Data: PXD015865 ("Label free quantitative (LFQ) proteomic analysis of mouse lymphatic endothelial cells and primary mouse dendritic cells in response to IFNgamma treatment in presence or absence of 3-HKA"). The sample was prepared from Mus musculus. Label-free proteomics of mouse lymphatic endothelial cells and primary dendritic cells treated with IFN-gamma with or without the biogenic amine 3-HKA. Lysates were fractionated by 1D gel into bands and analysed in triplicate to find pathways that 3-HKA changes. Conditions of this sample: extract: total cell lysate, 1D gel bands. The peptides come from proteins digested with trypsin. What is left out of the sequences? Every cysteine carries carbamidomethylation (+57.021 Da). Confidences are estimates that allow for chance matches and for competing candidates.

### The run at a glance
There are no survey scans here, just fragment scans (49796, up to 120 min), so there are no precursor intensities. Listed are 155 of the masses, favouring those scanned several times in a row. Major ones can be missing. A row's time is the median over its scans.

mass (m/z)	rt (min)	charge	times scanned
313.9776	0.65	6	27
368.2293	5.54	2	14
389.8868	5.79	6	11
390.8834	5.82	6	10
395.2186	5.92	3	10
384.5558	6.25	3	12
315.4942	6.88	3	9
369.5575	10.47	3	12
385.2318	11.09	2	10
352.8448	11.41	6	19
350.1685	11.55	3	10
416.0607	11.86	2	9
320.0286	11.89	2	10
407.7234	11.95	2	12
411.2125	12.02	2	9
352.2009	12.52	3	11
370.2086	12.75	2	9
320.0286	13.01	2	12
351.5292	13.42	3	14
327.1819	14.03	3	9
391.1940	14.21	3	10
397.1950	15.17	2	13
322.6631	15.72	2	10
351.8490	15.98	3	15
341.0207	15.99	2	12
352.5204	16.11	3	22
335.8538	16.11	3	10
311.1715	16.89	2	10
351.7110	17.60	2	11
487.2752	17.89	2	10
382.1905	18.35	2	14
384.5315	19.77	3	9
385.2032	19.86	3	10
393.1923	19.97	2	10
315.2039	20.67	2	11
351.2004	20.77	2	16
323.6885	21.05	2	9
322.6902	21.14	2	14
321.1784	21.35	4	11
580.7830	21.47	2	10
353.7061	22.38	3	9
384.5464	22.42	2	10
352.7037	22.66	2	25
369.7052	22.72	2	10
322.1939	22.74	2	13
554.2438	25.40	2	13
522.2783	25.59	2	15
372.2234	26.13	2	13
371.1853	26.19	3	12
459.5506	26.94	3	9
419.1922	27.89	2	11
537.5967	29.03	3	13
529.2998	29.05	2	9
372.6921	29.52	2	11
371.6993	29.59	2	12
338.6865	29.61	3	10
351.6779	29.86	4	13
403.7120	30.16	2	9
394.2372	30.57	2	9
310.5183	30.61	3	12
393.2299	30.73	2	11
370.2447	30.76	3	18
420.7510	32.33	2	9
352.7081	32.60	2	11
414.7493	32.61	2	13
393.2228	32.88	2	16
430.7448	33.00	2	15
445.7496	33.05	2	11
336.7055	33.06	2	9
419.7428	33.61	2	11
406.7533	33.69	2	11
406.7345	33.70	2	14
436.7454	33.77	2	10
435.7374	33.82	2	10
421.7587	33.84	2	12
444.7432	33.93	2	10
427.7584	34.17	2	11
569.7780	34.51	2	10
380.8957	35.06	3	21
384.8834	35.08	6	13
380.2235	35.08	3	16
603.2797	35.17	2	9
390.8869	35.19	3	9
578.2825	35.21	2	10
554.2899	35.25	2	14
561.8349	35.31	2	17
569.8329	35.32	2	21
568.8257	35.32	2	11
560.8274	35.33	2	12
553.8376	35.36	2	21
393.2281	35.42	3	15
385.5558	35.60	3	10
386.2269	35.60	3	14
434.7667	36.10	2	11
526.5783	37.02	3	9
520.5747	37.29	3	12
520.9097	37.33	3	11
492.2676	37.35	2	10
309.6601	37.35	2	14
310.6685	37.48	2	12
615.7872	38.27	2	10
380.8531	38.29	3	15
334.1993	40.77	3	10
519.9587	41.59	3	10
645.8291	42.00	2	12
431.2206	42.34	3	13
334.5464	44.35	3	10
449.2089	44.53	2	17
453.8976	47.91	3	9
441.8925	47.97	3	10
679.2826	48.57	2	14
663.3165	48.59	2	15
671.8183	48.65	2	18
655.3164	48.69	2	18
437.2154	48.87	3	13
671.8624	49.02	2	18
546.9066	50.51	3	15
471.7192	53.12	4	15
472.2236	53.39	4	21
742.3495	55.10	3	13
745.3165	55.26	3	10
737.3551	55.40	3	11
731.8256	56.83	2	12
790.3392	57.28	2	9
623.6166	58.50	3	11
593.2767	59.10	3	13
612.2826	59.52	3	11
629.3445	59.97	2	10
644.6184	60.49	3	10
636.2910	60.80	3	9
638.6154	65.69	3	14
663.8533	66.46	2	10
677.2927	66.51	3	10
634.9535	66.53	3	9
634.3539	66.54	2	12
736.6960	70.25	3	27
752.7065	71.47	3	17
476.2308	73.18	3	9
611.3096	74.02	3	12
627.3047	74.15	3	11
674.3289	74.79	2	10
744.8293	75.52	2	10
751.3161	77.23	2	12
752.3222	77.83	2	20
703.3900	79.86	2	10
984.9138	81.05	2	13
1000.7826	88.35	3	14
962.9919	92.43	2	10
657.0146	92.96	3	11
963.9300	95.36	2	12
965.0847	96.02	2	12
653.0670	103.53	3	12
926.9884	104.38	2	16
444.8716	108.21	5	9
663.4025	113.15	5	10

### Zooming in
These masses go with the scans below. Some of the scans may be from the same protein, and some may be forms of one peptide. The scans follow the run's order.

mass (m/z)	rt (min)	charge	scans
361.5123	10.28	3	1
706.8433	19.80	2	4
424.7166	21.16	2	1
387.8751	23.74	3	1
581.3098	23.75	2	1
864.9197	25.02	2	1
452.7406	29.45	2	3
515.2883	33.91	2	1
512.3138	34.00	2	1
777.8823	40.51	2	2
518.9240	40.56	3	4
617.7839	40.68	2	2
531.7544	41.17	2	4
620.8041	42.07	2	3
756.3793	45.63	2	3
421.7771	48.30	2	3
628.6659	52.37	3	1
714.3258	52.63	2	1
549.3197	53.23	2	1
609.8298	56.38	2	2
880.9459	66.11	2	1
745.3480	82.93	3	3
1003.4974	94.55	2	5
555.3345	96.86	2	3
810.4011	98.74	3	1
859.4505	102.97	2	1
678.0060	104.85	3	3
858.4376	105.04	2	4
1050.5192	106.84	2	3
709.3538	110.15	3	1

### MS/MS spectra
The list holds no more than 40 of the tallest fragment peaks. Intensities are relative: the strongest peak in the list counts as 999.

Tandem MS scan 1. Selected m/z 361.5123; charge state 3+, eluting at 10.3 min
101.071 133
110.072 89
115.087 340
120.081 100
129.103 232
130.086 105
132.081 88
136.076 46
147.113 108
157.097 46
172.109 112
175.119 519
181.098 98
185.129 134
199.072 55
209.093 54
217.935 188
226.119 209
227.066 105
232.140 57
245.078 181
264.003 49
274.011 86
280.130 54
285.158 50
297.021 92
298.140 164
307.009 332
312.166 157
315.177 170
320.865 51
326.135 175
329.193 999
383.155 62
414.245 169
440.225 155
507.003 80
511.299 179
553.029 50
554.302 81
Rank 1: EDVGQPQPGR (secure)
Peak labels:
101.071 133 imm. Q
110.072 89 ?
115.087 340 ?
120.081 100 ?
129.103 232 internal VG-CO
130.086 105 ?
132.081 88 ?
136.076 46 ?
147.113 108 ?
157.097 46 internal VG
172.109 112 ?
175.119 519 y1
181.098 98 ?
185.129 134 ?
199.072 55 ?
209.093 54 ?
217.935 188 ?
226.119 209 internal QP
227.066 105 b2-H2O
232.140 57 y2
245.078 181 b2
264.003 49 ?
274.011 86 ?
280.130 54 ?
285.158 50 internal VGQ
297.021 92 ?
298.140 164 ?
307.009 332 ?
312.166 157 y3-NH3
315.177 170 ?
320.865 51 ?
326.135 175 b3-H2O
329.193 999 y3
383.155 62 b4-H2O
414.245 169 ?
440.225 155 y4-NH3
507.003 80 ?
511.299 179 ?
553.029 50 ?
554.302 81 y5

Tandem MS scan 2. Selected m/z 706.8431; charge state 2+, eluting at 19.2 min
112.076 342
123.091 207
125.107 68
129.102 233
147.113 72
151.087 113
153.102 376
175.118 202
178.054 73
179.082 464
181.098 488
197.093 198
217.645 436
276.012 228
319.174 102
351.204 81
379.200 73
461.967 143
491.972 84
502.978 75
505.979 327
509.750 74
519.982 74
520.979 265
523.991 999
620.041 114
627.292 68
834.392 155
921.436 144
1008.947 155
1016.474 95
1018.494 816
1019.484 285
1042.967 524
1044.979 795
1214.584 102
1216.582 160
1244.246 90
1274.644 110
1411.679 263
Rank 1: (+42.01)-PGPTPSGTNVGSSGR (probable)
Peak labels:
112.076 342 a1
123.091 207 ?
125.107 68 ?
129.102 233 ?
147.113 72 ?
151.087 113 ?
153.102 376 ?
175.118 202 y1
178.054 73 ?
179.082 464 b2-H2O
181.098 488 ?
197.093 198 b2
217.645 436 ?
276.012 228 ?
319.174 102 y3
351.204 81 ?
379.200 73 ?
461.967 143 ?
491.972 84 ?
502.978 75 ?
505.979 327 ?
509.750 74 y11²⁺
519.982 74 ?
520.979 265 ?
523.991 999 ?
620.041 114 ?
627.292 68 ?
834.392 155 y9
921.436 144 y10
1008.947 155 ?
1016.474 95 ?
1018.494 816 y11
1019.484 285 ?
1042.967 524 ?
1044.979 795 ?
1214.584 102 ?
1216.582 160 y13
1244.246 90 ?
1274.644 110 ?
1411.679 263 ?

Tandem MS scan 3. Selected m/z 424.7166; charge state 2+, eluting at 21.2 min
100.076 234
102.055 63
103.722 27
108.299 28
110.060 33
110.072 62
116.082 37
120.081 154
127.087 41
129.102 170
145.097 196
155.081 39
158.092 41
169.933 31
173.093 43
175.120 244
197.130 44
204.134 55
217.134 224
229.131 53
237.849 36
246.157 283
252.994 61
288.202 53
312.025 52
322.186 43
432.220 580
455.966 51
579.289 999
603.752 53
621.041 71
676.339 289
Rank 1: ATPFGEAR (secure)
Peak labels:
100.076 234 ?
102.055 63 imm. E
103.722 27 ?
108.299 28 ?
110.060 33 ?
110.072 62 ?
116.082 37 ?
120.081 154 imm. F
127.087 41 ?
129.102 170 ?
145.097 196 a2
155.081 39 b2-H2O
158.092 41 y1-NH3
169.933 31 ?
173.093 43 b2
175.120 244 y1
197.130 44 ?
204.134 55 ?
217.134 224 ?
229.131 53 y2-NH3
237.849 36 ?
246.157 283 y2
252.994 61 ?
288.202 53 ?
312.025 52 ?
322.186 43 ?
432.220 580 y4
455.966 51 ?
579.289 999 y5
603.752 53 ?
621.041 71 ?
676.339 289 y6

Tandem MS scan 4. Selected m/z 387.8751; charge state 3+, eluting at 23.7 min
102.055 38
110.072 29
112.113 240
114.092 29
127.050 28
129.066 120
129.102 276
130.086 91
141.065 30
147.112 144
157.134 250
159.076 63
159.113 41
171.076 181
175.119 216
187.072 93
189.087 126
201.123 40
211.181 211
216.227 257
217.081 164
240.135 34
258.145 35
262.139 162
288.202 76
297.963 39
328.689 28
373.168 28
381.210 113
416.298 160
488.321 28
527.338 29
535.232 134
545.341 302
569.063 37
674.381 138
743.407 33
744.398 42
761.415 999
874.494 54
Rank 1: TDAISEEKLR (secure)
Peak labels:
102.055 38 imm. E
110.072 29 ?
112.113 240 ?
114.092 29 ?
127.050 28 ?
129.066 120 ?
129.102 276 ?
130.086 91 ?
141.065 30 ?
147.112 144 ?
157.134 250 ?
159.076 63 internal DA-CO
159.113 41 ?
171.076 181 ?
175.119 216 y1
187.072 93 internal DA
189.087 126 a2
201.123 40 internal IS
211.181 211 ?
216.227 257 ?
217.081 164 b2
240.135 34 internal EK-H2O
258.145 35 internal EK
262.139 162 ?
288.202 76 y2
297.963 39 ?
328.689 28 y5-H2O²⁺
373.168 28 ?
381.210 113 y6²⁺
416.298 160 y3
488.321 28 ?
527.338 29 ?
535.232 134 ?
545.341 302 y4
569.063 37 ?
674.381 138 y5
743.407 33 y6-H2O
744.398 42 ?
761.415 999 y6
874.494 54 y7

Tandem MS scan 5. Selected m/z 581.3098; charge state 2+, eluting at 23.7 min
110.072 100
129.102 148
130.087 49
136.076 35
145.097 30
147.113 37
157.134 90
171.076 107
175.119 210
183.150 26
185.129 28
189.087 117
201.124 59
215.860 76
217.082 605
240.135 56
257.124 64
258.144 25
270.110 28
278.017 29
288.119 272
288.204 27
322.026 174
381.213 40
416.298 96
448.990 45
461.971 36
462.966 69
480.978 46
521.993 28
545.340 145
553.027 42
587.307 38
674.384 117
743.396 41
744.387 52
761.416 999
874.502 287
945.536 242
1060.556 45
The same neutral mass as scan 4, at another charge and at about the same time. The peaks in common include scan 4's y1, y2, y3, y4, y5, y6, y6²⁺ and y7.
Rank 1: TDAISEEKLR (secure)
Peak labels:
110.072 100 ?
129.102 148 ?
130.087 49 ?
136.076 35 ?
145.097 30 ?
147.113 37 ?
157.134 90 internal AI-CO
171.076 107 ?
175.119 210 y1
183.150 26 ?
185.129 28 internal AI
189.087 117 a2
201.124 59 internal IS
215.860 76 ?
217.082 605 b2
240.135 56 internal EK-H2O
257.124 64 ?
258.144 25 internal EK
270.110 28 b3-H2O
278.017 29 ?
288.119 272 b3
288.204 27 y2
322.026 174 ?
381.213 40 y6²⁺
416.298 96 y3
448.990 45 ?
461.971 36 ?
462.966 69 ?
480.978 46 ?
521.993 28 ?
545.340 145 y4
553.027 42 ?
587.307 38 ?
674.384 117 y5
743.396 41 ?
744.387 52 y6-NH3
761.416 999 y6
874.502 287 y7
945.536 242 y8
1060.556 45 y9

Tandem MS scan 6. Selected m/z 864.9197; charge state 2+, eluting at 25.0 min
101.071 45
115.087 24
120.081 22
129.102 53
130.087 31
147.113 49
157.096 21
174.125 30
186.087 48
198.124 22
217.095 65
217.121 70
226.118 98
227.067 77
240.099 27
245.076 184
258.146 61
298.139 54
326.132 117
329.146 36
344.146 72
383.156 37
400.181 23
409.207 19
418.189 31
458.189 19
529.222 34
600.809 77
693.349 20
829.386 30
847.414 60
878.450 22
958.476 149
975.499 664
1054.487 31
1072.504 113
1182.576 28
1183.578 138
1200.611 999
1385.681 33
Against scan 1, this peptide measures about 646.31 Da heavier. The peaks in common include that scan's b2. Moved by the same mass: that scan's y2 to 878.45 (y7 here), y3 to 975.50 (y8 here), y5 to 1200.61 (y10 here).
Rank 1: EDVGQPQPGRENFQK (probable)
Peak labels:
101.071 45 imm. Q
115.087 24 ?
120.081 22 imm. F
129.102 53 y1-H2O
130.087 31 y1-NH3
147.113 49 y1
157.096 21 internal VG
174.125 30 ?
186.087 48 internal GQ
198.124 22 internal QP-CO
217.095 65 ?
217.121 70 ?
226.118 98 internal QP
227.067 77 b2-H2O
240.099 27 ?
245.076 184 b2
258.146 61 y2-NH3
298.139 54 ?
326.132 117 b3-H2O
329.146 36 ?
344.146 72 b3
383.156 37 b4-H2O
400.181 23 internal DVGQ
409.207 19 ?
418.189 31 ?
458.189 19 ?
529.222 34 b5
600.809 77 y10²⁺
693.349 20 y12²⁺
829.386 30 ?
847.414 60 ?
878.450 22 y7
958.476 149 y8-NH3
975.499 664 y8
1054.487 31 ?
1072.504 113 ?
1182.576 28 ?
1183.578 138 y10-NH3
1200.611 999 y10
1385.681 33 y12

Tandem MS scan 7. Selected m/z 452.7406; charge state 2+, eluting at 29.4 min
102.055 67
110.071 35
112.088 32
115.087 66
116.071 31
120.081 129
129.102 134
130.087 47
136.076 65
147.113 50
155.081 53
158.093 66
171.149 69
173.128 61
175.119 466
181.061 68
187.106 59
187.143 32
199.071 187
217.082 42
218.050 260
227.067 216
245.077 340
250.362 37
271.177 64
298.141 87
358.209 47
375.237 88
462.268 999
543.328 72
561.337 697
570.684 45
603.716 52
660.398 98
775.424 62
Rank 1: EDVVSSIR (secure)
Peak labels:
102.055 67 a1
110.071 35 ?
112.088 32 imm. R-NH3
115.087 66 ?
116.071 31 ?
120.081 129 ?
129.102 134 ?
130.087 47 ?
136.076 65 ?
147.113 50 ?
155.081 53 ?
158.093 66 y1-NH3
171.149 69 ?
173.128 61 ?
175.119 466 y1
181.061 68 ?
187.106 59 internal VS
187.143 32 ?
199.071 187 ?
217.082 42 a2
218.050 260 ?
227.067 216 b2-H2O
245.077 340 b2
250.362 37 ?
271.177 64 y2-NH3
298.141 87 ?
358.209 47 y3-NH3
375.237 88 y3
462.268 999 y4
543.328 72 y5-H2O
561.337 697 y5
570.684 45 ?
603.716 52 ?
660.398 98 y6
775.424 62 y7

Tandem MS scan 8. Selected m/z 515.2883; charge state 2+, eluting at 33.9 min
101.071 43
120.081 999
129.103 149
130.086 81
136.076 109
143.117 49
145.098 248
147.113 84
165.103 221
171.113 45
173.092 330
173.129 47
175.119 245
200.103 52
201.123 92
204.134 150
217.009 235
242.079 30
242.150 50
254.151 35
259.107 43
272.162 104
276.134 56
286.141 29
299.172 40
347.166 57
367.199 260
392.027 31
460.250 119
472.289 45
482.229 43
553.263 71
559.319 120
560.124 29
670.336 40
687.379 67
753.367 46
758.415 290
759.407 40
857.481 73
Rank 1: TAVAQVIGDR (secure)
Peak labels:
101.071 43 imm. Q
120.081 999 ?
129.103 149 ?
130.086 81 ?
136.076 109 ?
143.117 49 ?
145.098 248 a2
147.113 84 ?
165.103 221 ?
171.113 45 ?
173.092 330 b2
173.129 47 ?
175.119 245 y1
200.103 52 ?
201.123 92 ?
204.134 150 ?
217.009 235 ?
242.079 30 ?
242.150 50 internal AVA
254.151 35 b3-H2O
259.107 43 ?
272.162 104 b3
276.134 56 ?
286.141 29 internal IGD
299.172 40 internal VAQ
347.166 57 y3
367.199 260 ?
392.027 31 ?
460.250 119 y4
472.289 45 ?
482.229 43 ?
553.263 71 ?
559.319 120 y5
560.124 29 ?
670.336 40 ?
687.379 67 y6
753.367 46 ?
758.415 290 y7
759.407 40 ?
857.481 73 y8

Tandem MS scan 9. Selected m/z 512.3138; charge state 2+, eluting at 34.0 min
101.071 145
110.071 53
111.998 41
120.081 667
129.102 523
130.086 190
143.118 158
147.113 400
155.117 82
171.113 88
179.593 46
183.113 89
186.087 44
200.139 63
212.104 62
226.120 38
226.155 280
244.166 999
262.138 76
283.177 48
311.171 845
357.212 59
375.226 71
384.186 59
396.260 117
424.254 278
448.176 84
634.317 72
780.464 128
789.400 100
Rank 1: (+26.02)-VGQLLKDPK (probable)
Peak labels:
101.071 145 imm. Q
110.071 53 ?
111.998 41 ?
120.081 667 ?
129.102 523 y1-H2O
130.086 190 y1-NH3
143.118 158 ?
147.113 400 y1
155.117 82 a2
171.113 88 ?
179.593 46 ?
183.113 89 b2
186.087 44 internal GQ
200.139 63 ?
212.104 62 ?
226.120 38 ?
226.155 280 y2-H2O
244.166 999 y2
262.138 76 ?
283.177 48 a3
311.171 845 b3
357.212 59 internal LKD
375.226 71 ?
384.186 59 ?
396.260 117 a4
424.254 278 b4
448.176 84 ?
634.317 72 ?
780.464 128 b7
789.400 100 ?

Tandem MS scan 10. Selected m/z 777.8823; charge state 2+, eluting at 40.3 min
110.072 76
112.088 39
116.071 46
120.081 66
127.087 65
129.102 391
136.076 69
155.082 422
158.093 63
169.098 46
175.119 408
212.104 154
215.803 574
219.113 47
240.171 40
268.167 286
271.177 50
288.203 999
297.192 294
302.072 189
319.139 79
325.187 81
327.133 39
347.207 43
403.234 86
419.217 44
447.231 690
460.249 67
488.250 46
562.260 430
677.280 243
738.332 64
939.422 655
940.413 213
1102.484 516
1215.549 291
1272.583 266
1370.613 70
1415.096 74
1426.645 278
Rank 1: KGPGLYYVDDNGTR (secure)
Peak labels:
110.072 76 ?
112.088 39 imm. R-NH3
116.071 46 ?
120.081 66 ?
127.087 65 internal GP-CO
129.102 391 ?
136.076 69 imm. Y
155.082 422 internal GP
158.093 63 y1-NH3
169.098 46 b2-NH3
175.119 408 y1
212.104 154 internal GPG
215.803 574 ?
219.113 47 ?
240.171 40 ?
268.167 286 internal PGL
271.177 50 ?
288.203 999 ?
297.192 294 ?
302.072 189 ?
319.139 79 ?
325.187 81 internal GPGL
327.133 39 internal YY
347.207 43 ?
403.234 86 ?
419.217 44 ?
447.231 690 y4
460.249 67 ?
488.250 46 b9-H2O²⁺
562.260 430 y5
677.280 243 y6
738.332 64 ?
939.422 655 y8
940.413 213 ?
1102.484 516 y9
1215.549 291 y10
1272.583 266 y11
1370.613 70 ?
1415.096 74 ?
1426.645 278 y13

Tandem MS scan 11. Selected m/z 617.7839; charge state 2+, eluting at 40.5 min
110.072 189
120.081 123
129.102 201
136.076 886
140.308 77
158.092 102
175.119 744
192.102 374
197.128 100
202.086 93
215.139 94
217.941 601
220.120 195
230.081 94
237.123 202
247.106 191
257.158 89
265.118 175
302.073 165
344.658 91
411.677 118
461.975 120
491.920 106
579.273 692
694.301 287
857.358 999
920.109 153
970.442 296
Rank 1: YTIYDTSTDR (secure)
Peak labels:
110.072 189 ?
120.081 123 ?
129.102 201 ?
136.076 886 imm. Y
140.308 77 ?
158.092 102 y1-NH3
175.119 744 y1
192.102 374 ?
197.128 100 internal TI-H2O
202.086 93 ?
215.139 94 internal TI
217.941 601 ?
220.120 195 ?
230.081 94 ?
237.123 202 a2
247.106 191 b2-H2O
257.158 89 ?
265.118 175 b2
302.073 165 ?
344.658 91 ?
411.677 118 ?
461.975 120 ?
491.920 106 ?
579.273 692 y5
694.301 287 y6
857.358 999 y7
920.109 153 ?
970.442 296 y8

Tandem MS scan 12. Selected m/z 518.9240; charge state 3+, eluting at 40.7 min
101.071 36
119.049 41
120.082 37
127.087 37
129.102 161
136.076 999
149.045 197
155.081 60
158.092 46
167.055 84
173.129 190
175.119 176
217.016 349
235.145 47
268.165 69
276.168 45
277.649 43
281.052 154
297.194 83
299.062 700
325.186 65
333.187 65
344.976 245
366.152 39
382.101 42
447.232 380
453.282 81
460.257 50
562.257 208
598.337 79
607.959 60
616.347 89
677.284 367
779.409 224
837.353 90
The same neutral mass as scan 10, at another charge and at about the same time. Recurring here: scan 10's y1, y4, y5 and y6.
Rank 1: KGPGLYYVDDNGTR (secure)
Peak labels:
101.071 36 ?
119.049 41 ?
120.082 37 ?
127.087 37 internal GP-CO
129.102 161 ?
136.076 999 imm. Y
149.045 197 ?
155.081 60 internal GP
158.092 46 y1-NH3
167.055 84 ?
173.129 190 ?
175.119 176 y1
217.016 349 ?
235.145 47 ?
268.165 69 internal PGL
276.168 45 y2
277.649 43 ?
281.052 154 ?
297.194 83 ?
299.062 700 ?
325.186 65 internal GPGL
333.187 65 y3
344.976 245 ?
366.152 39 ?
382.101 42 ?
447.232 380 y4
453.282 81 b5
460.257 50 ?
562.257 208 y5
598.337 79 b6-H2O
607.959 60 ?
616.347 89 b6
677.284 367 y6
779.409 224 b7
837.353 90 ?

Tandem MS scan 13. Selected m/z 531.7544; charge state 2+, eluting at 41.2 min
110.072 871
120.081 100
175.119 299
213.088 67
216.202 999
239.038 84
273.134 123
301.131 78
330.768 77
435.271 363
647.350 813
Rank 1: HYDPDFLR (secure)
Peak labels:
110.072 871 imm. H
120.081 100 imm. F
175.119 299 y1
213.088 67 internal DP
216.202 999 ?
239.038 84 ?
273.134 123 a2
301.131 78 b2
330.768 77 ?
435.271 363 y3
647.350 813 y5

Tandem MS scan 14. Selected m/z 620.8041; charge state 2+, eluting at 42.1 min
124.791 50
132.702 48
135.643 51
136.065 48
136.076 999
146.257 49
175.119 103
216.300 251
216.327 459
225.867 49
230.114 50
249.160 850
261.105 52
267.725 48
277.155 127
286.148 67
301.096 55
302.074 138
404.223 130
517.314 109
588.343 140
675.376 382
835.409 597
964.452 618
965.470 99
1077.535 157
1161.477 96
Rank 1: YLECSALTQR (secure)
Peak labels:
124.791 50 ?
132.702 48 ?
135.643 51 ?
136.065 48 ?
136.076 999 imm. Y
146.257 49 ?
175.119 103 y1
216.300 251 ?
216.327 459 ?
225.867 49 ?
230.114 50 internal TQ
249.160 850 a2
261.105 52 ?
267.725 48 ?
277.155 127 b2
286.148 67 y2-NH3
301.096 55 ?
302.074 138 ?
404.223 130 y3
517.314 109 y4
588.343 140 y5
675.376 382 y6
835.409 597 y7
964.452 618 y8
965.470 99 ?
1077.535 157 y9
1161.477 96 ?

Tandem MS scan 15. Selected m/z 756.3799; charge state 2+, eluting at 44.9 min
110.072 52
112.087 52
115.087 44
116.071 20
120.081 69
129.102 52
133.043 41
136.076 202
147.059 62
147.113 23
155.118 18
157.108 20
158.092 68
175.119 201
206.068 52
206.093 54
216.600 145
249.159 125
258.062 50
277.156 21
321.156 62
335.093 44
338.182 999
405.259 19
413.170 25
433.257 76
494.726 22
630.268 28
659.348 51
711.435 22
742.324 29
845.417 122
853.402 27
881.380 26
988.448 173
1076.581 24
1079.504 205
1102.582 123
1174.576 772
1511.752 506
Rank 1: YIRPEGEITDYR (secure)
Peak labels:
110.072 52 ?
112.087 52 imm. R-NH3
115.087 44 ?
116.071 20 ?
120.081 69 ?
129.102 52 ?
133.043 41 ?
136.076 202 imm. Y
147.059 62 ?
147.113 23 ?
155.118 18 ?
157.108 20 y1-H2O
158.092 68 y1-NH3
175.119 201 y1
206.068 52 ?
206.093 54 ?
216.600 145 ?
249.159 125 a2
258.062 50 ?
277.156 21 b2
321.156 62 y2-NH3
335.093 44 ?
338.182 999 y2
405.259 19 a3
413.170 25 internal PEGE
433.257 76 b3
494.726 22 ?
630.268 28 ?
659.348 51 b5
711.435 22 ?
742.324 29 ?
845.417 122 b7
853.402 27 y7
881.380 26 ?
988.448 173 ?
1076.581 24 ?
1079.504 205 y9
1102.582 123 ?
1174.576 772 b10
1511.752 506 prec

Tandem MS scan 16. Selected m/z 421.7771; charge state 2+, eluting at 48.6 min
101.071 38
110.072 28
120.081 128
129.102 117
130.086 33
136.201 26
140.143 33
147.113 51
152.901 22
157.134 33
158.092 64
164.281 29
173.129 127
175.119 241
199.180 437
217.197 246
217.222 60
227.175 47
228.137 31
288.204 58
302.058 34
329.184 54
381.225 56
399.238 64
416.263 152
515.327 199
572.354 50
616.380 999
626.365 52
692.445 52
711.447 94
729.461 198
Rank 1: LLTVQLR (secure)
Peak labels:
101.071 38 imm. Q
110.072 28 ?
120.081 128 ?
129.102 117 ?
130.086 33 ?
136.201 26 ?
140.143 33 ?
147.113 51 ?
152.901 22 ?
157.134 33 ?
158.092 64 y1-NH3
164.281 29 ?
173.129 127 ?
175.119 241 y1
199.180 437 a2
217.197 246 ?
217.222 60 ?
227.175 47 b2
228.137 31 ?
288.204 58 y2
302.058 34 ?
329.184 54 internal TVQ
381.225 56 ?
399.238 64 y3-NH3
416.263 152 y3
515.327 199 y4
572.354 50 ?
616.380 999 y5
626.365 52 ?
692.445 52 ?
711.447 94 y6-H2O
729.461 198 y6

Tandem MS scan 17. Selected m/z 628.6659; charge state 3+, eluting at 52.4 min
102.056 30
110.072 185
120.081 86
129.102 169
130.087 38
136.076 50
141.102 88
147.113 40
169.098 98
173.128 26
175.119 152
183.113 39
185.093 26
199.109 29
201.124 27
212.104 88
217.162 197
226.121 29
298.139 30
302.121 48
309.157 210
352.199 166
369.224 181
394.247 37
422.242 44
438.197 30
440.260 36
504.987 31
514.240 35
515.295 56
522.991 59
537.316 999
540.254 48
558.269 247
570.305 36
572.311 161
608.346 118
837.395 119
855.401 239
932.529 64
Rank 1: ATFHTPEAPPNLAPAPPR (probable)
Peak labels:
102.056 30 imm. E
110.072 185 imm. H
120.081 86 imm. F
129.102 169 ?
130.087 38 ?
136.076 50 ?
141.102 88 internal AP-CO
147.113 40 ?
169.098 98 internal AP
173.128 26 ?
175.119 152 y1
183.113 39 ?
185.093 26 ?
199.109 29 internal TP
201.124 27 ?
212.104 88 internal PN
217.162 197 ?
226.121 29 ?
298.139 30 internal PEA
302.121 48 ?
309.157 210 internal PPN
352.199 166 y3-NH3
369.224 181 y3
394.247 37 ?
422.242 44 internal PPNL
438.197 30 ?
440.260 36 y4
504.987 31 ?
514.240 35 ?
515.295 56 y10²⁺
522.991 59 ?
537.316 999 y5
540.254 48 b5-H2O
558.269 247 b5
570.305 36 ?
572.311 161 ?
608.346 118 y6
837.395 119 b8-H2O
855.401 239 b8
932.529 64 y9

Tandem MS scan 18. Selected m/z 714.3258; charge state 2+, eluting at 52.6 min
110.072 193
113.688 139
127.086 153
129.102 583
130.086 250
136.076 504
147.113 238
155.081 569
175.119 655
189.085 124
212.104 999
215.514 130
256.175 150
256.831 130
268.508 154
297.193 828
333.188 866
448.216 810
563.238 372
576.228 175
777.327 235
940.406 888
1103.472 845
Rank 1: GPGLYYVDDN(+0.98)GTR (secure)
Peak labels:
110.072 193 ?
113.688 139 ?
127.086 153 a2
129.102 583 ?
130.086 250 ?
136.076 504 imm. Y
147.113 238 ?
155.081 569 b2
175.119 655 y1
189.085 124 ?
212.104 999 b3
215.514 130 ?
256.175 150 ?
256.831 130 ?
268.508 154 ?
297.193 828 ?
333.188 866 y3
448.216 810 y4
563.238 372 y5
576.228 175 ?
777.327 235 y7
940.406 888 y8
1103.472 845 y9

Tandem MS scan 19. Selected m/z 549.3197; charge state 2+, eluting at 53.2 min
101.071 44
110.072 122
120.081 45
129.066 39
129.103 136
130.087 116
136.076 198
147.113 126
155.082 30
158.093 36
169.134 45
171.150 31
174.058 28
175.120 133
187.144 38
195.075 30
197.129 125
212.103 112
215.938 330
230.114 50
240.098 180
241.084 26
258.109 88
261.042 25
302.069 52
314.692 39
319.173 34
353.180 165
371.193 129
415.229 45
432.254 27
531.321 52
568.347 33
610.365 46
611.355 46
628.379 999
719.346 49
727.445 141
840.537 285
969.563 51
Rank 1: QELVPVLGSR (secure)
Peak labels:
101.071 44 a1
110.072 122 ?
120.081 45 ?
129.066 39 ?
129.103 136 ?
130.087 116 ?
136.076 198 ?
147.113 126 ?
155.082 30 ?
158.093 36 y1-NH3
169.134 45 internal VP-CO
171.150 31 ?
174.058 28 ?
175.120 133 y1
187.144 38 ?
195.075 30 ?
197.129 125 internal VP
212.103 112 ?
215.938 330 ?
230.114 50 a2
240.098 180 b2-H2O
241.084 26 b2-NH3
258.109 88 b2
261.042 25 ?
302.069 52 ?
314.692 39 y6²⁺
319.173 34 y3
353.180 165 b3-H2O
371.193 129 b3
415.229 45 y4-NH3
432.254 27 y4
531.321 52 y5
568.347 33 ?
610.365 46 y6-H2O
611.355 46 y6-NH3
628.379 999 y6
719.346 49 ?
727.445 141 y7
840.537 285 y8
969.563 51 y9

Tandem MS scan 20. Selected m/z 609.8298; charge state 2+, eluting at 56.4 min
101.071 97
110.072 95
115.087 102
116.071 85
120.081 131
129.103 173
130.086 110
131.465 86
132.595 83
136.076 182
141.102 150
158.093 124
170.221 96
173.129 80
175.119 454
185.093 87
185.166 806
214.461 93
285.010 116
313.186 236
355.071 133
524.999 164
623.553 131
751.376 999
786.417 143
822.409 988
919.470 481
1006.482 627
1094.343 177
Rank 1: LVSPASFENVR (secure)
Peak labels:
101.071 97 ?
110.072 95 ?
115.087 102 ?
116.071 85 ?
120.081 131 imm. F
129.103 173 ?
130.086 110 ?
131.465 86 ?
132.595 83 ?
136.076 182 ?
141.102 150 ?
158.093 124 y1-NH3
170.221 96 ?
173.129 80 ?
175.119 454 y1
185.093 87 internal SP
185.166 806 a2
214.461 93 ?
285.010 116 ?
313.186 236 ?
355.071 133 ?
524.999 164 ?
623.553 131 ?
751.376 999 y6
786.417 143 ?
822.409 988 y7
919.470 481 y8
1006.482 627 y9
1094.343 177 ?

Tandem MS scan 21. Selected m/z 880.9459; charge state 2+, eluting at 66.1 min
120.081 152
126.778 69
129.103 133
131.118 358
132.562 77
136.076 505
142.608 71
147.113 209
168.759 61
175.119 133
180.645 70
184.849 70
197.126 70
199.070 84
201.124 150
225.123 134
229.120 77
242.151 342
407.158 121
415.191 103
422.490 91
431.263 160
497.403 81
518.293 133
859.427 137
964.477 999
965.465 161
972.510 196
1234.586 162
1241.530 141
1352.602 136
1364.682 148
Rank 1: IQEGVFDINNEANGIK (probable)
Peak labels:
120.081 152 imm. F
126.778 69 ?
129.103 133 y1-H2O
131.118 358 ?
132.562 77 ?
136.076 505 ?
142.608 71 ?
147.113 209 y1
168.759 61 ?
175.119 133 ?
180.645 70 ?
184.849 70 ?
197.126 70 ?
199.070 84 ?
201.124 150 ?
225.123 134 b2-NH3
229.120 77 ?
242.151 342 b2
407.158 121 ?
415.191 103 ?
422.490 91 ?
431.263 160 y4
497.403 81 ?
518.293 133 ?
859.427 137 y8
964.477 999 ?
965.465 161 ?
972.510 196 y9
1234.586 162 ?
1241.530 141 ?
1352.602 136 ?
1364.682 148 ?

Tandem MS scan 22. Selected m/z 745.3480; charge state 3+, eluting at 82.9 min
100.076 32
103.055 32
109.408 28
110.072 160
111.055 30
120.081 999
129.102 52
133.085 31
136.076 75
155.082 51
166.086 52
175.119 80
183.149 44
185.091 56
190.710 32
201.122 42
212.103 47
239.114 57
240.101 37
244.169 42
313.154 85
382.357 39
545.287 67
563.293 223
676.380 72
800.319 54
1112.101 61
Rank 1: HTGPGILSM(+15.99)ANAGPNTNGSQFF (uncertain)
Peak labels:
100.076 32 ?
103.055 32 ?
109.408 28 ?
110.072 160 imm. H
111.055 30 b2-H2O²⁺
120.081 999 imm. F
129.102 52 ?
133.085 31 ?
136.076 75 ?
155.082 51 internal GP
166.086 52 y1
175.119 80 ?
183.149 44 ?
185.091 56 ?
190.710 32 ?
201.122 42 internal LS
212.103 47 internal PN
239.114 57 b2
240.101 37 ?
244.169 42 ?
313.154 85 y2
382.357 39 ?
545.287 67 b6-H2O
563.293 223 b6
676.380 72 b7
800.319 54 ?
1112.101 61 ?

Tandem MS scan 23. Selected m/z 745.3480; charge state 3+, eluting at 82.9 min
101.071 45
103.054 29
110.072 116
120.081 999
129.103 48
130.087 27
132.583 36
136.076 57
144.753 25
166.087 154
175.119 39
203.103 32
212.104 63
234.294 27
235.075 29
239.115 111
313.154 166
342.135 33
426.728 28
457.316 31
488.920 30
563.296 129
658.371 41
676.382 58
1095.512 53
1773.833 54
Rank 1: HTGPGILSM(+15.99)ANAGPNTNGSQFF (probable)
Peak labels:
101.071 45 imm. Q
103.054 29 ?
110.072 116 imm. H
120.081 999 imm. F
129.103 48 ?
130.087 27 ?
132.583 36 ?
136.076 57 ?
144.753 25 ?
166.087 154 y1
175.119 39 ?
203.103 32 ?
212.104 63 internal PN
234.294 27 ?
235.075 29 internal SM(+15.99)
239.115 111 b2
313.154 166 y2
342.135 33 ?
426.728 28 ?
457.316 31 ?
488.920 30 ?
563.296 129 b6
658.371 41 b7-H2O
676.382 58 b7
1095.512 53 b11
1773.833 54 ?

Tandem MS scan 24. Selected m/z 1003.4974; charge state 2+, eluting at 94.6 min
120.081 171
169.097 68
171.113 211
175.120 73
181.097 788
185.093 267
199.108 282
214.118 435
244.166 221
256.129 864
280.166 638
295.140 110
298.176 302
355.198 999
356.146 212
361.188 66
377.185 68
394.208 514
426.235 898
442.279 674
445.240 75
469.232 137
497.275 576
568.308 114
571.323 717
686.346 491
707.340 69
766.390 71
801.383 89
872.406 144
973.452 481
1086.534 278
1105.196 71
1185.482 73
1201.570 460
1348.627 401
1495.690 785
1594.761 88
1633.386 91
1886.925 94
Rank 1: VNPTVFFDITADDEPLGR (secure)
Peak labels:
120.081 171 imm. F
169.097 68 ?
171.113 211 internal LG
175.120 73 y1
181.097 788 internal PT-H2O
185.093 267 ?
199.108 282 internal PT
214.118 435 b2
244.166 221 ?
256.129 864 ?
280.166 638 internal PTV-H2O
295.140 110 ?
298.176 302 internal PTV
355.198 999 ?
356.146 212 ?
361.188 66 ?
377.185 68 ?
394.208 514 b4-H2O
426.235 898 ?
442.279 674 y4
445.240 75 internal PTVF
469.232 137 ?
497.275 576 ?
568.308 114 ?
571.323 717 y5
686.346 491 y6
707.340 69 internal PTVFFD
766.390 71 ?
801.383 89 y7
872.406 144 y8
973.452 481 y9
1086.534 278 y10
1105.196 71 ?
1185.482 73 ?
1201.570 460 y11
1348.627 401 y12
1495.690 785 y13
1594.761 88 y14
1633.386 91 ?
1886.925 94 ?

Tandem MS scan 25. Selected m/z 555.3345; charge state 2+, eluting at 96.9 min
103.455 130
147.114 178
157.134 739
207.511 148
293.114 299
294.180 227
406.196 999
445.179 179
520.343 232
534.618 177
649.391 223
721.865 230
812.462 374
Rank 1: IAIYELLFK (probable)
Peak labels:
103.455 130 ?
147.114 178 y1
157.134 739 a2
207.511 148 ?
293.114 299 internal YE
294.180 227 y2
406.196 999 internal IYE
445.179 179 ?
520.343 232 y4
534.618 177 ?
649.391 223 y5
721.865 230 ?
812.462 374 y6

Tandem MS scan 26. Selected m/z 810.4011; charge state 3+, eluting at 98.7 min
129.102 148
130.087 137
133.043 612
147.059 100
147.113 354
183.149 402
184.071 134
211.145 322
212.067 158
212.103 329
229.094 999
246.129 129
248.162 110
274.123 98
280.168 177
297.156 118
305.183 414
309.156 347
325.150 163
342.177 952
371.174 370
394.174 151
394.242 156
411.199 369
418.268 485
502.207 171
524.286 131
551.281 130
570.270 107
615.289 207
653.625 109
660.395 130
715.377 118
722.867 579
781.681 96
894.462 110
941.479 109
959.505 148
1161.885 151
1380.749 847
Rank 1: NNLCLPICPPNIESM(+15.99)EILGTK (secure)
Peak labels:
129.102 148 y1-H2O
130.087 137 y1-NH3
133.043 612 imm. C(cam)
147.059 100 ?
147.113 354 y1
183.149 402 internal LP-CO
184.071 134 ?
211.145 322 internal LP
212.067 158 b2-NH3
212.103 329 internal PN
229.094 999 b2
246.129 129 internal LC-CO
248.162 110 y2
274.123 98 internal LC
280.168 177 ?
297.156 118 ?
305.183 414 y3
309.156 347 internal PPN
325.150 163 b3-NH3
342.177 952 b3
371.174 370 internal CLP
394.174 151 ?
394.242 156 ?
411.199 369 ?
418.268 485 y4
502.207 171 b4
524.286 131 ?
551.281 130 internal PPNIE
570.270 107 ?
615.289 207 b5
653.625 109 ?
660.395 130 y6
715.377 118 ?
722.867 579 y13²⁺
781.681 96 ?
894.462 110 y8
941.479 109 ?
959.505 148 y9-CH4SO
1161.885 151 ?
1380.749 847 ?

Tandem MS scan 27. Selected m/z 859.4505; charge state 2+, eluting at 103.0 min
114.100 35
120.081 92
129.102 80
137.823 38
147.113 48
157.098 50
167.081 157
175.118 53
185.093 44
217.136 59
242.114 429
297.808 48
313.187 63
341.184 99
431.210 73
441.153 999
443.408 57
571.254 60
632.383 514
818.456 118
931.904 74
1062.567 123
Rank 1: (+42.01)-AAGVSVEPFWPGLFAK (uncertain)
Peak labels:
114.100 35 ?
120.081 92 imm. F
129.102 80 y1-H2O
137.823 38 ?
147.113 48 y1
157.098 50 a2
167.081 157 b2-H2O
175.118 53 ?
185.093 44 b2
217.136 59 ?
242.114 429 b3
297.808 48 ?
313.187 63 a4
341.184 99 b4
431.210 73 internal PFW
441.153 999 ?
443.408 57 ?
571.254 60 ?
632.383 514 y6
818.456 118 y7
931.904 74 ?
1062.567 123 y9

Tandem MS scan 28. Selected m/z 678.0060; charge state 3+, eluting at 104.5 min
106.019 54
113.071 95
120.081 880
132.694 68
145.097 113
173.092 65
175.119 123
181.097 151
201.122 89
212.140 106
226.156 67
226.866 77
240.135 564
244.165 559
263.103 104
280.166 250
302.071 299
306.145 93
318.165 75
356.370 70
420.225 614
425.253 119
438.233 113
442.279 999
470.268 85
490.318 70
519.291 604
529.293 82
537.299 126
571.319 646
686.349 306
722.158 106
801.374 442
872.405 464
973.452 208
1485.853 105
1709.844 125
Relative to scan 24, this peptide measures about 26.02 Da heavier. Recurring here: scan 24's y1, y4, y5, y6, y7, y8 and y9. Shifted by that mass: scan 24's b2 to 240.14.
Rank 1: (+26.02)-VNPTVFFDITADDEPLGR (probable)
Peak labels:
106.019 54 ?
113.071 95 ?
120.081 880 imm. F
132.694 68 ?
145.097 113 internal TA-CO
173.092 65 internal TA
175.119 123 y1
181.097 151 ?
201.122 89 internal TV
212.140 106 a2
226.156 67 ?
226.866 77 ?
240.135 564 b2
244.165 559 ?
263.103 104 internal FD
280.166 250 ?
302.071 299 ?
306.145 93 ?
318.165 75 ?
356.370 70 ?
420.225 614 b4-H2O
425.253 119 y4-NH3
438.233 113 b4
442.279 999 y4
470.268 85 ?
490.318 70 ?
519.291 604 b5-H2O
529.293 82 ?
537.299 126 b5
571.319 646 y5
686.349 306 y6
722.158 106 ?
801.374 442 y7
872.405 464 y8
973.452 208 y9
1485.853 105 ?
1709.844 125 ?

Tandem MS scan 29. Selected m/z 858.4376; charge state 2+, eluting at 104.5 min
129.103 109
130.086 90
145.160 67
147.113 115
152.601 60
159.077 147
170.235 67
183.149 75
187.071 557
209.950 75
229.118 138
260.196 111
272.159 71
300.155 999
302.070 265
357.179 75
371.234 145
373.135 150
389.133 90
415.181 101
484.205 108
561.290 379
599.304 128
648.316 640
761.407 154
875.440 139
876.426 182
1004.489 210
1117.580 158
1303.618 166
Rank 1: DAILDALENLSGDELK (secure)
Peak labels:
129.103 109 y1-H2O
130.086 90 y1-NH3
145.160 67 ?
147.113 115 y1
152.601 60 ?
159.077 147 a2
170.235 67 ?
183.149 75 ?
187.071 557 b2
209.950 75 ?
229.118 138 internal LD
260.196 111 y2
272.159 71 a3
300.155 999 b3
302.070 265 ?
357.179 75 internal LEN
371.234 145 y3-H2O
373.135 150 ?
389.133 90 internal SGDE
415.181 101 internal GDEL
484.205 108 ?
561.290 379 y5
599.304 128 b6
648.316 640 y6
761.407 154 y7
875.440 139 y8
876.426 182 ?
1004.489 210 y9
1117.580 158 y10
1303.618 166 y12

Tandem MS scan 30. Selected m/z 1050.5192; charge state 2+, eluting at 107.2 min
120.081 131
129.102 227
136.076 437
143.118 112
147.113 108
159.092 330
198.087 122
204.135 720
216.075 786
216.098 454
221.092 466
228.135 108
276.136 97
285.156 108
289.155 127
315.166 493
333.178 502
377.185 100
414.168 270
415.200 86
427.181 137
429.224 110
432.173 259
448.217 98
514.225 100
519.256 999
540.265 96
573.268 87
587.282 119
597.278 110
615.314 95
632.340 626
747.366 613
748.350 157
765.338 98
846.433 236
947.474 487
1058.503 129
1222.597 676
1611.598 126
Rank 1: YGINTTDIFQTVDLWEGK (secure)
Peak labels:
120.081 131 imm. F
129.102 227 y1-H2O
136.076 437 imm. Y
143.118 112 ?
147.113 108 y1
159.092 330 imm. W
198.087 122 internal NT-H2O
204.135 720 y2
216.075 786 ?
216.098 454 internal NT
221.092 466 b2
228.135 108 internal IN
276.136 97 internal FQ
285.156 108 internal GIN
289.155 127 ?
315.166 493 y3-H2O
333.178 502 y3
377.185 100 internal FQT
414.168 270 ?
415.200 86 internal DLW
427.181 137 ?
429.224 110 ?
432.173 259 internal NTTD
448.217 98 b4
514.225 100 ?
519.256 999 y4
540.265 96 ?
573.268 87 ?
587.282 119 ?
597.278 110 ?
615.314 95 y5-NH3
632.340 626 y5
747.366 613 y6
748.350 157 ?
765.338 98 b7
846.433 236 y7
947.474 487 y8
1058.503 129 y9-NH3
1222.597 676 y10
1611.598 126 ?

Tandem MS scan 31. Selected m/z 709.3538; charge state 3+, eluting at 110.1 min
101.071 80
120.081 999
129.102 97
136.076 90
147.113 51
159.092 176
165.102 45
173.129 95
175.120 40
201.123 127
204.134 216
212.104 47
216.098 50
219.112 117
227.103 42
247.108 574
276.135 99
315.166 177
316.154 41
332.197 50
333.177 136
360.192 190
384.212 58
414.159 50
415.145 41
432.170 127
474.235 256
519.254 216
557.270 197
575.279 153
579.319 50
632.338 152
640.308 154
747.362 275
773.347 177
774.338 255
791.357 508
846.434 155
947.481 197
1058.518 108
Against scan 30, this peptide measures about 26.02 Da heavier. The peaks in common include scan 30's y1, y2, y3, y4, y5, y6, y7 and y8. Moved by the same mass: that scan's b2 to 247.11, b4 to 474.24, b7 to 791.36.
Rank 1: (+26.02)-YGINTTDIFQTVDLWEGK (probable)
Peak labels:
101.071 80 imm. Q
120.081 999 imm. F
129.102 97 y1-H2O
136.076 90 imm. Y
147.113 51 y1
159.092 176 imm. W
165.102 45 ?
173.129 95 internal TV-CO
175.120 40 ?
201.123 127 internal TV
204.134 216 y2
212.104 47 ?
216.098 50 internal NT
219.112 117 a2
227.103 42 ?
247.108 574 b2
276.135 99 internal FQ
315.166 177 y3-H2O
316.154 41 y3-NH3
332.197 50 a3
333.177 136 y3
360.192 190 b3
384.212 58 ?
414.159 50 ?
415.145 41 ?
432.170 127 internal NTTD
474.235 256 b4
519.254 216 y4
557.270 197 b5-H2O
575.279 153 b5
579.319 50 ?
632.338 152 y5
640.308 154 ?
747.362 275 y6
773.347 177 b7-H2O
774.338 255 b7-NH3
791.357 508 b7
846.434 155 y7
947.481 197 y8
1058.518 108 y9-NH3

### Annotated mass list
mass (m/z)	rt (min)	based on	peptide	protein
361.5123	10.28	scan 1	EDVGQPQPGR	Tagln2
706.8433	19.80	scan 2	(+42.01)-PGPTPSGTNVGSSGR	Sec61b
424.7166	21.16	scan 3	ATPFGEAR	Isg20
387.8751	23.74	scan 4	TDAISEEKLR	Sar1a
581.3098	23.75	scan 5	TDAISEEKLR	Sar1a
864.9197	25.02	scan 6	EDVGQPQPGRENFQK	Tagln2
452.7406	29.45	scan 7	EDVVSSIR	Tomm5
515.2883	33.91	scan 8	TAVAQVIGDR	Naaa
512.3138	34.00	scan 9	(+26.02)-VGQLLKDPK	Atp5po
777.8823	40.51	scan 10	KGPGLYYVDDNGTR	Psmb8
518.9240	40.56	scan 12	KGPGLYYVDDNGTR	Psmb8
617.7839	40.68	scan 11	YTIYDTSTDR	Isg20
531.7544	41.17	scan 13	HYDPDFLR	Naaa
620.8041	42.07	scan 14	YLECSALTQR	Rac1 (or a close relative)
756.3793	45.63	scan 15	YIRPEGEITDYR	Isg20
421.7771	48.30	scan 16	LLTVQLR	Pycard
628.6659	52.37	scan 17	ATFHTPEAPPNLAPAPPR	Gpsm3
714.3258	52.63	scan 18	GPGLYYVDDN(+0.98)GTR	Psmb8
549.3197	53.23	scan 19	QELVPVLGSR	Marveld1
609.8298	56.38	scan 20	LVSPASFENVR	Rac1 (or a close relative)
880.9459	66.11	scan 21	IQEGVFDINNEANGIK	Rab2a
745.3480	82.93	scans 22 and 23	HTGPGILSM(+15.99)ANAGPNTNGSQFF	Ppia
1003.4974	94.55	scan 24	VNPTVFFDITADDEPLGR	Ppia
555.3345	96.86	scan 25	IAIYELLFK	Rps10
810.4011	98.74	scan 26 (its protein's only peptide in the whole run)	NNLCLPICPPNIESM(+15.99)EILGTK	Ly6a (rests on one peptide)
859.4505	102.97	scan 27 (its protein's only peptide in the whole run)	(+42.01)-AAGVSVEPFWPGLFAK (only a guess)	Rplp1, if the peptide is right (rests on one peptide)
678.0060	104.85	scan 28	(+26.02)-VNPTVFFDITADDEPLGR	Ppia
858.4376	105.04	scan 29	DAILDALENLSGDELK	Pycard
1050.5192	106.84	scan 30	YGINTTDIFQTVDLWEGK	Tagln2
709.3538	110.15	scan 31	(+26.02)-YGINTTDIFQTVDLWEGK	Tagln2

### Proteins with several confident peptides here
- Scans 1, 6, 30 and 31: 3 peptides of Transgelin-2 (Tagln2, Q9WVA4). These scans cover residues 40-54 and 103-120 of its 199 residues.
- Scans 3, 11 and 15: 3 peptides of Interferon-stimulated gene 20 kDa protein (Isg20, Q9JL16). These scans cover residues 42-53, 67-74 and 105-114 of its 300 residues.
- Scans 8 and 13: 2 peptides of N-acylethanolamine-hydrolyzing acid amidase (Naaa, Q9D7V9). These scans cover residues 59-76 of its 362 residues.
- Scans 10, 12 and 18: 2 peptides of Proteasome subunit beta type-8 (Psmb8, P28063). These scans cover residues 179-192 of its 276 residues.
- Scans 14 and 20: 2 peptides of Ras-related C3 botulinum toxin substrate 1 (Rac1, P63001). These scans cover residues 84-94 and 154-163 of its 192 residues. Each could also come from a close relative.
- Scans 16 and 29: 2 peptides of Apoptosis-associated speck-like protein containing a CARD (Pycard, Q9EPB4). These scans cover residues 6-21 and 27-33 of its 193 residues.
- Scans 23, 24 and 28: 2 peptides of Peptidyl-prolyl cis-trans isomerase A (Ppia, P17742). These scans cover residues 2-19 and 92-113 of its 164 residues. Scan 22 may belong here too.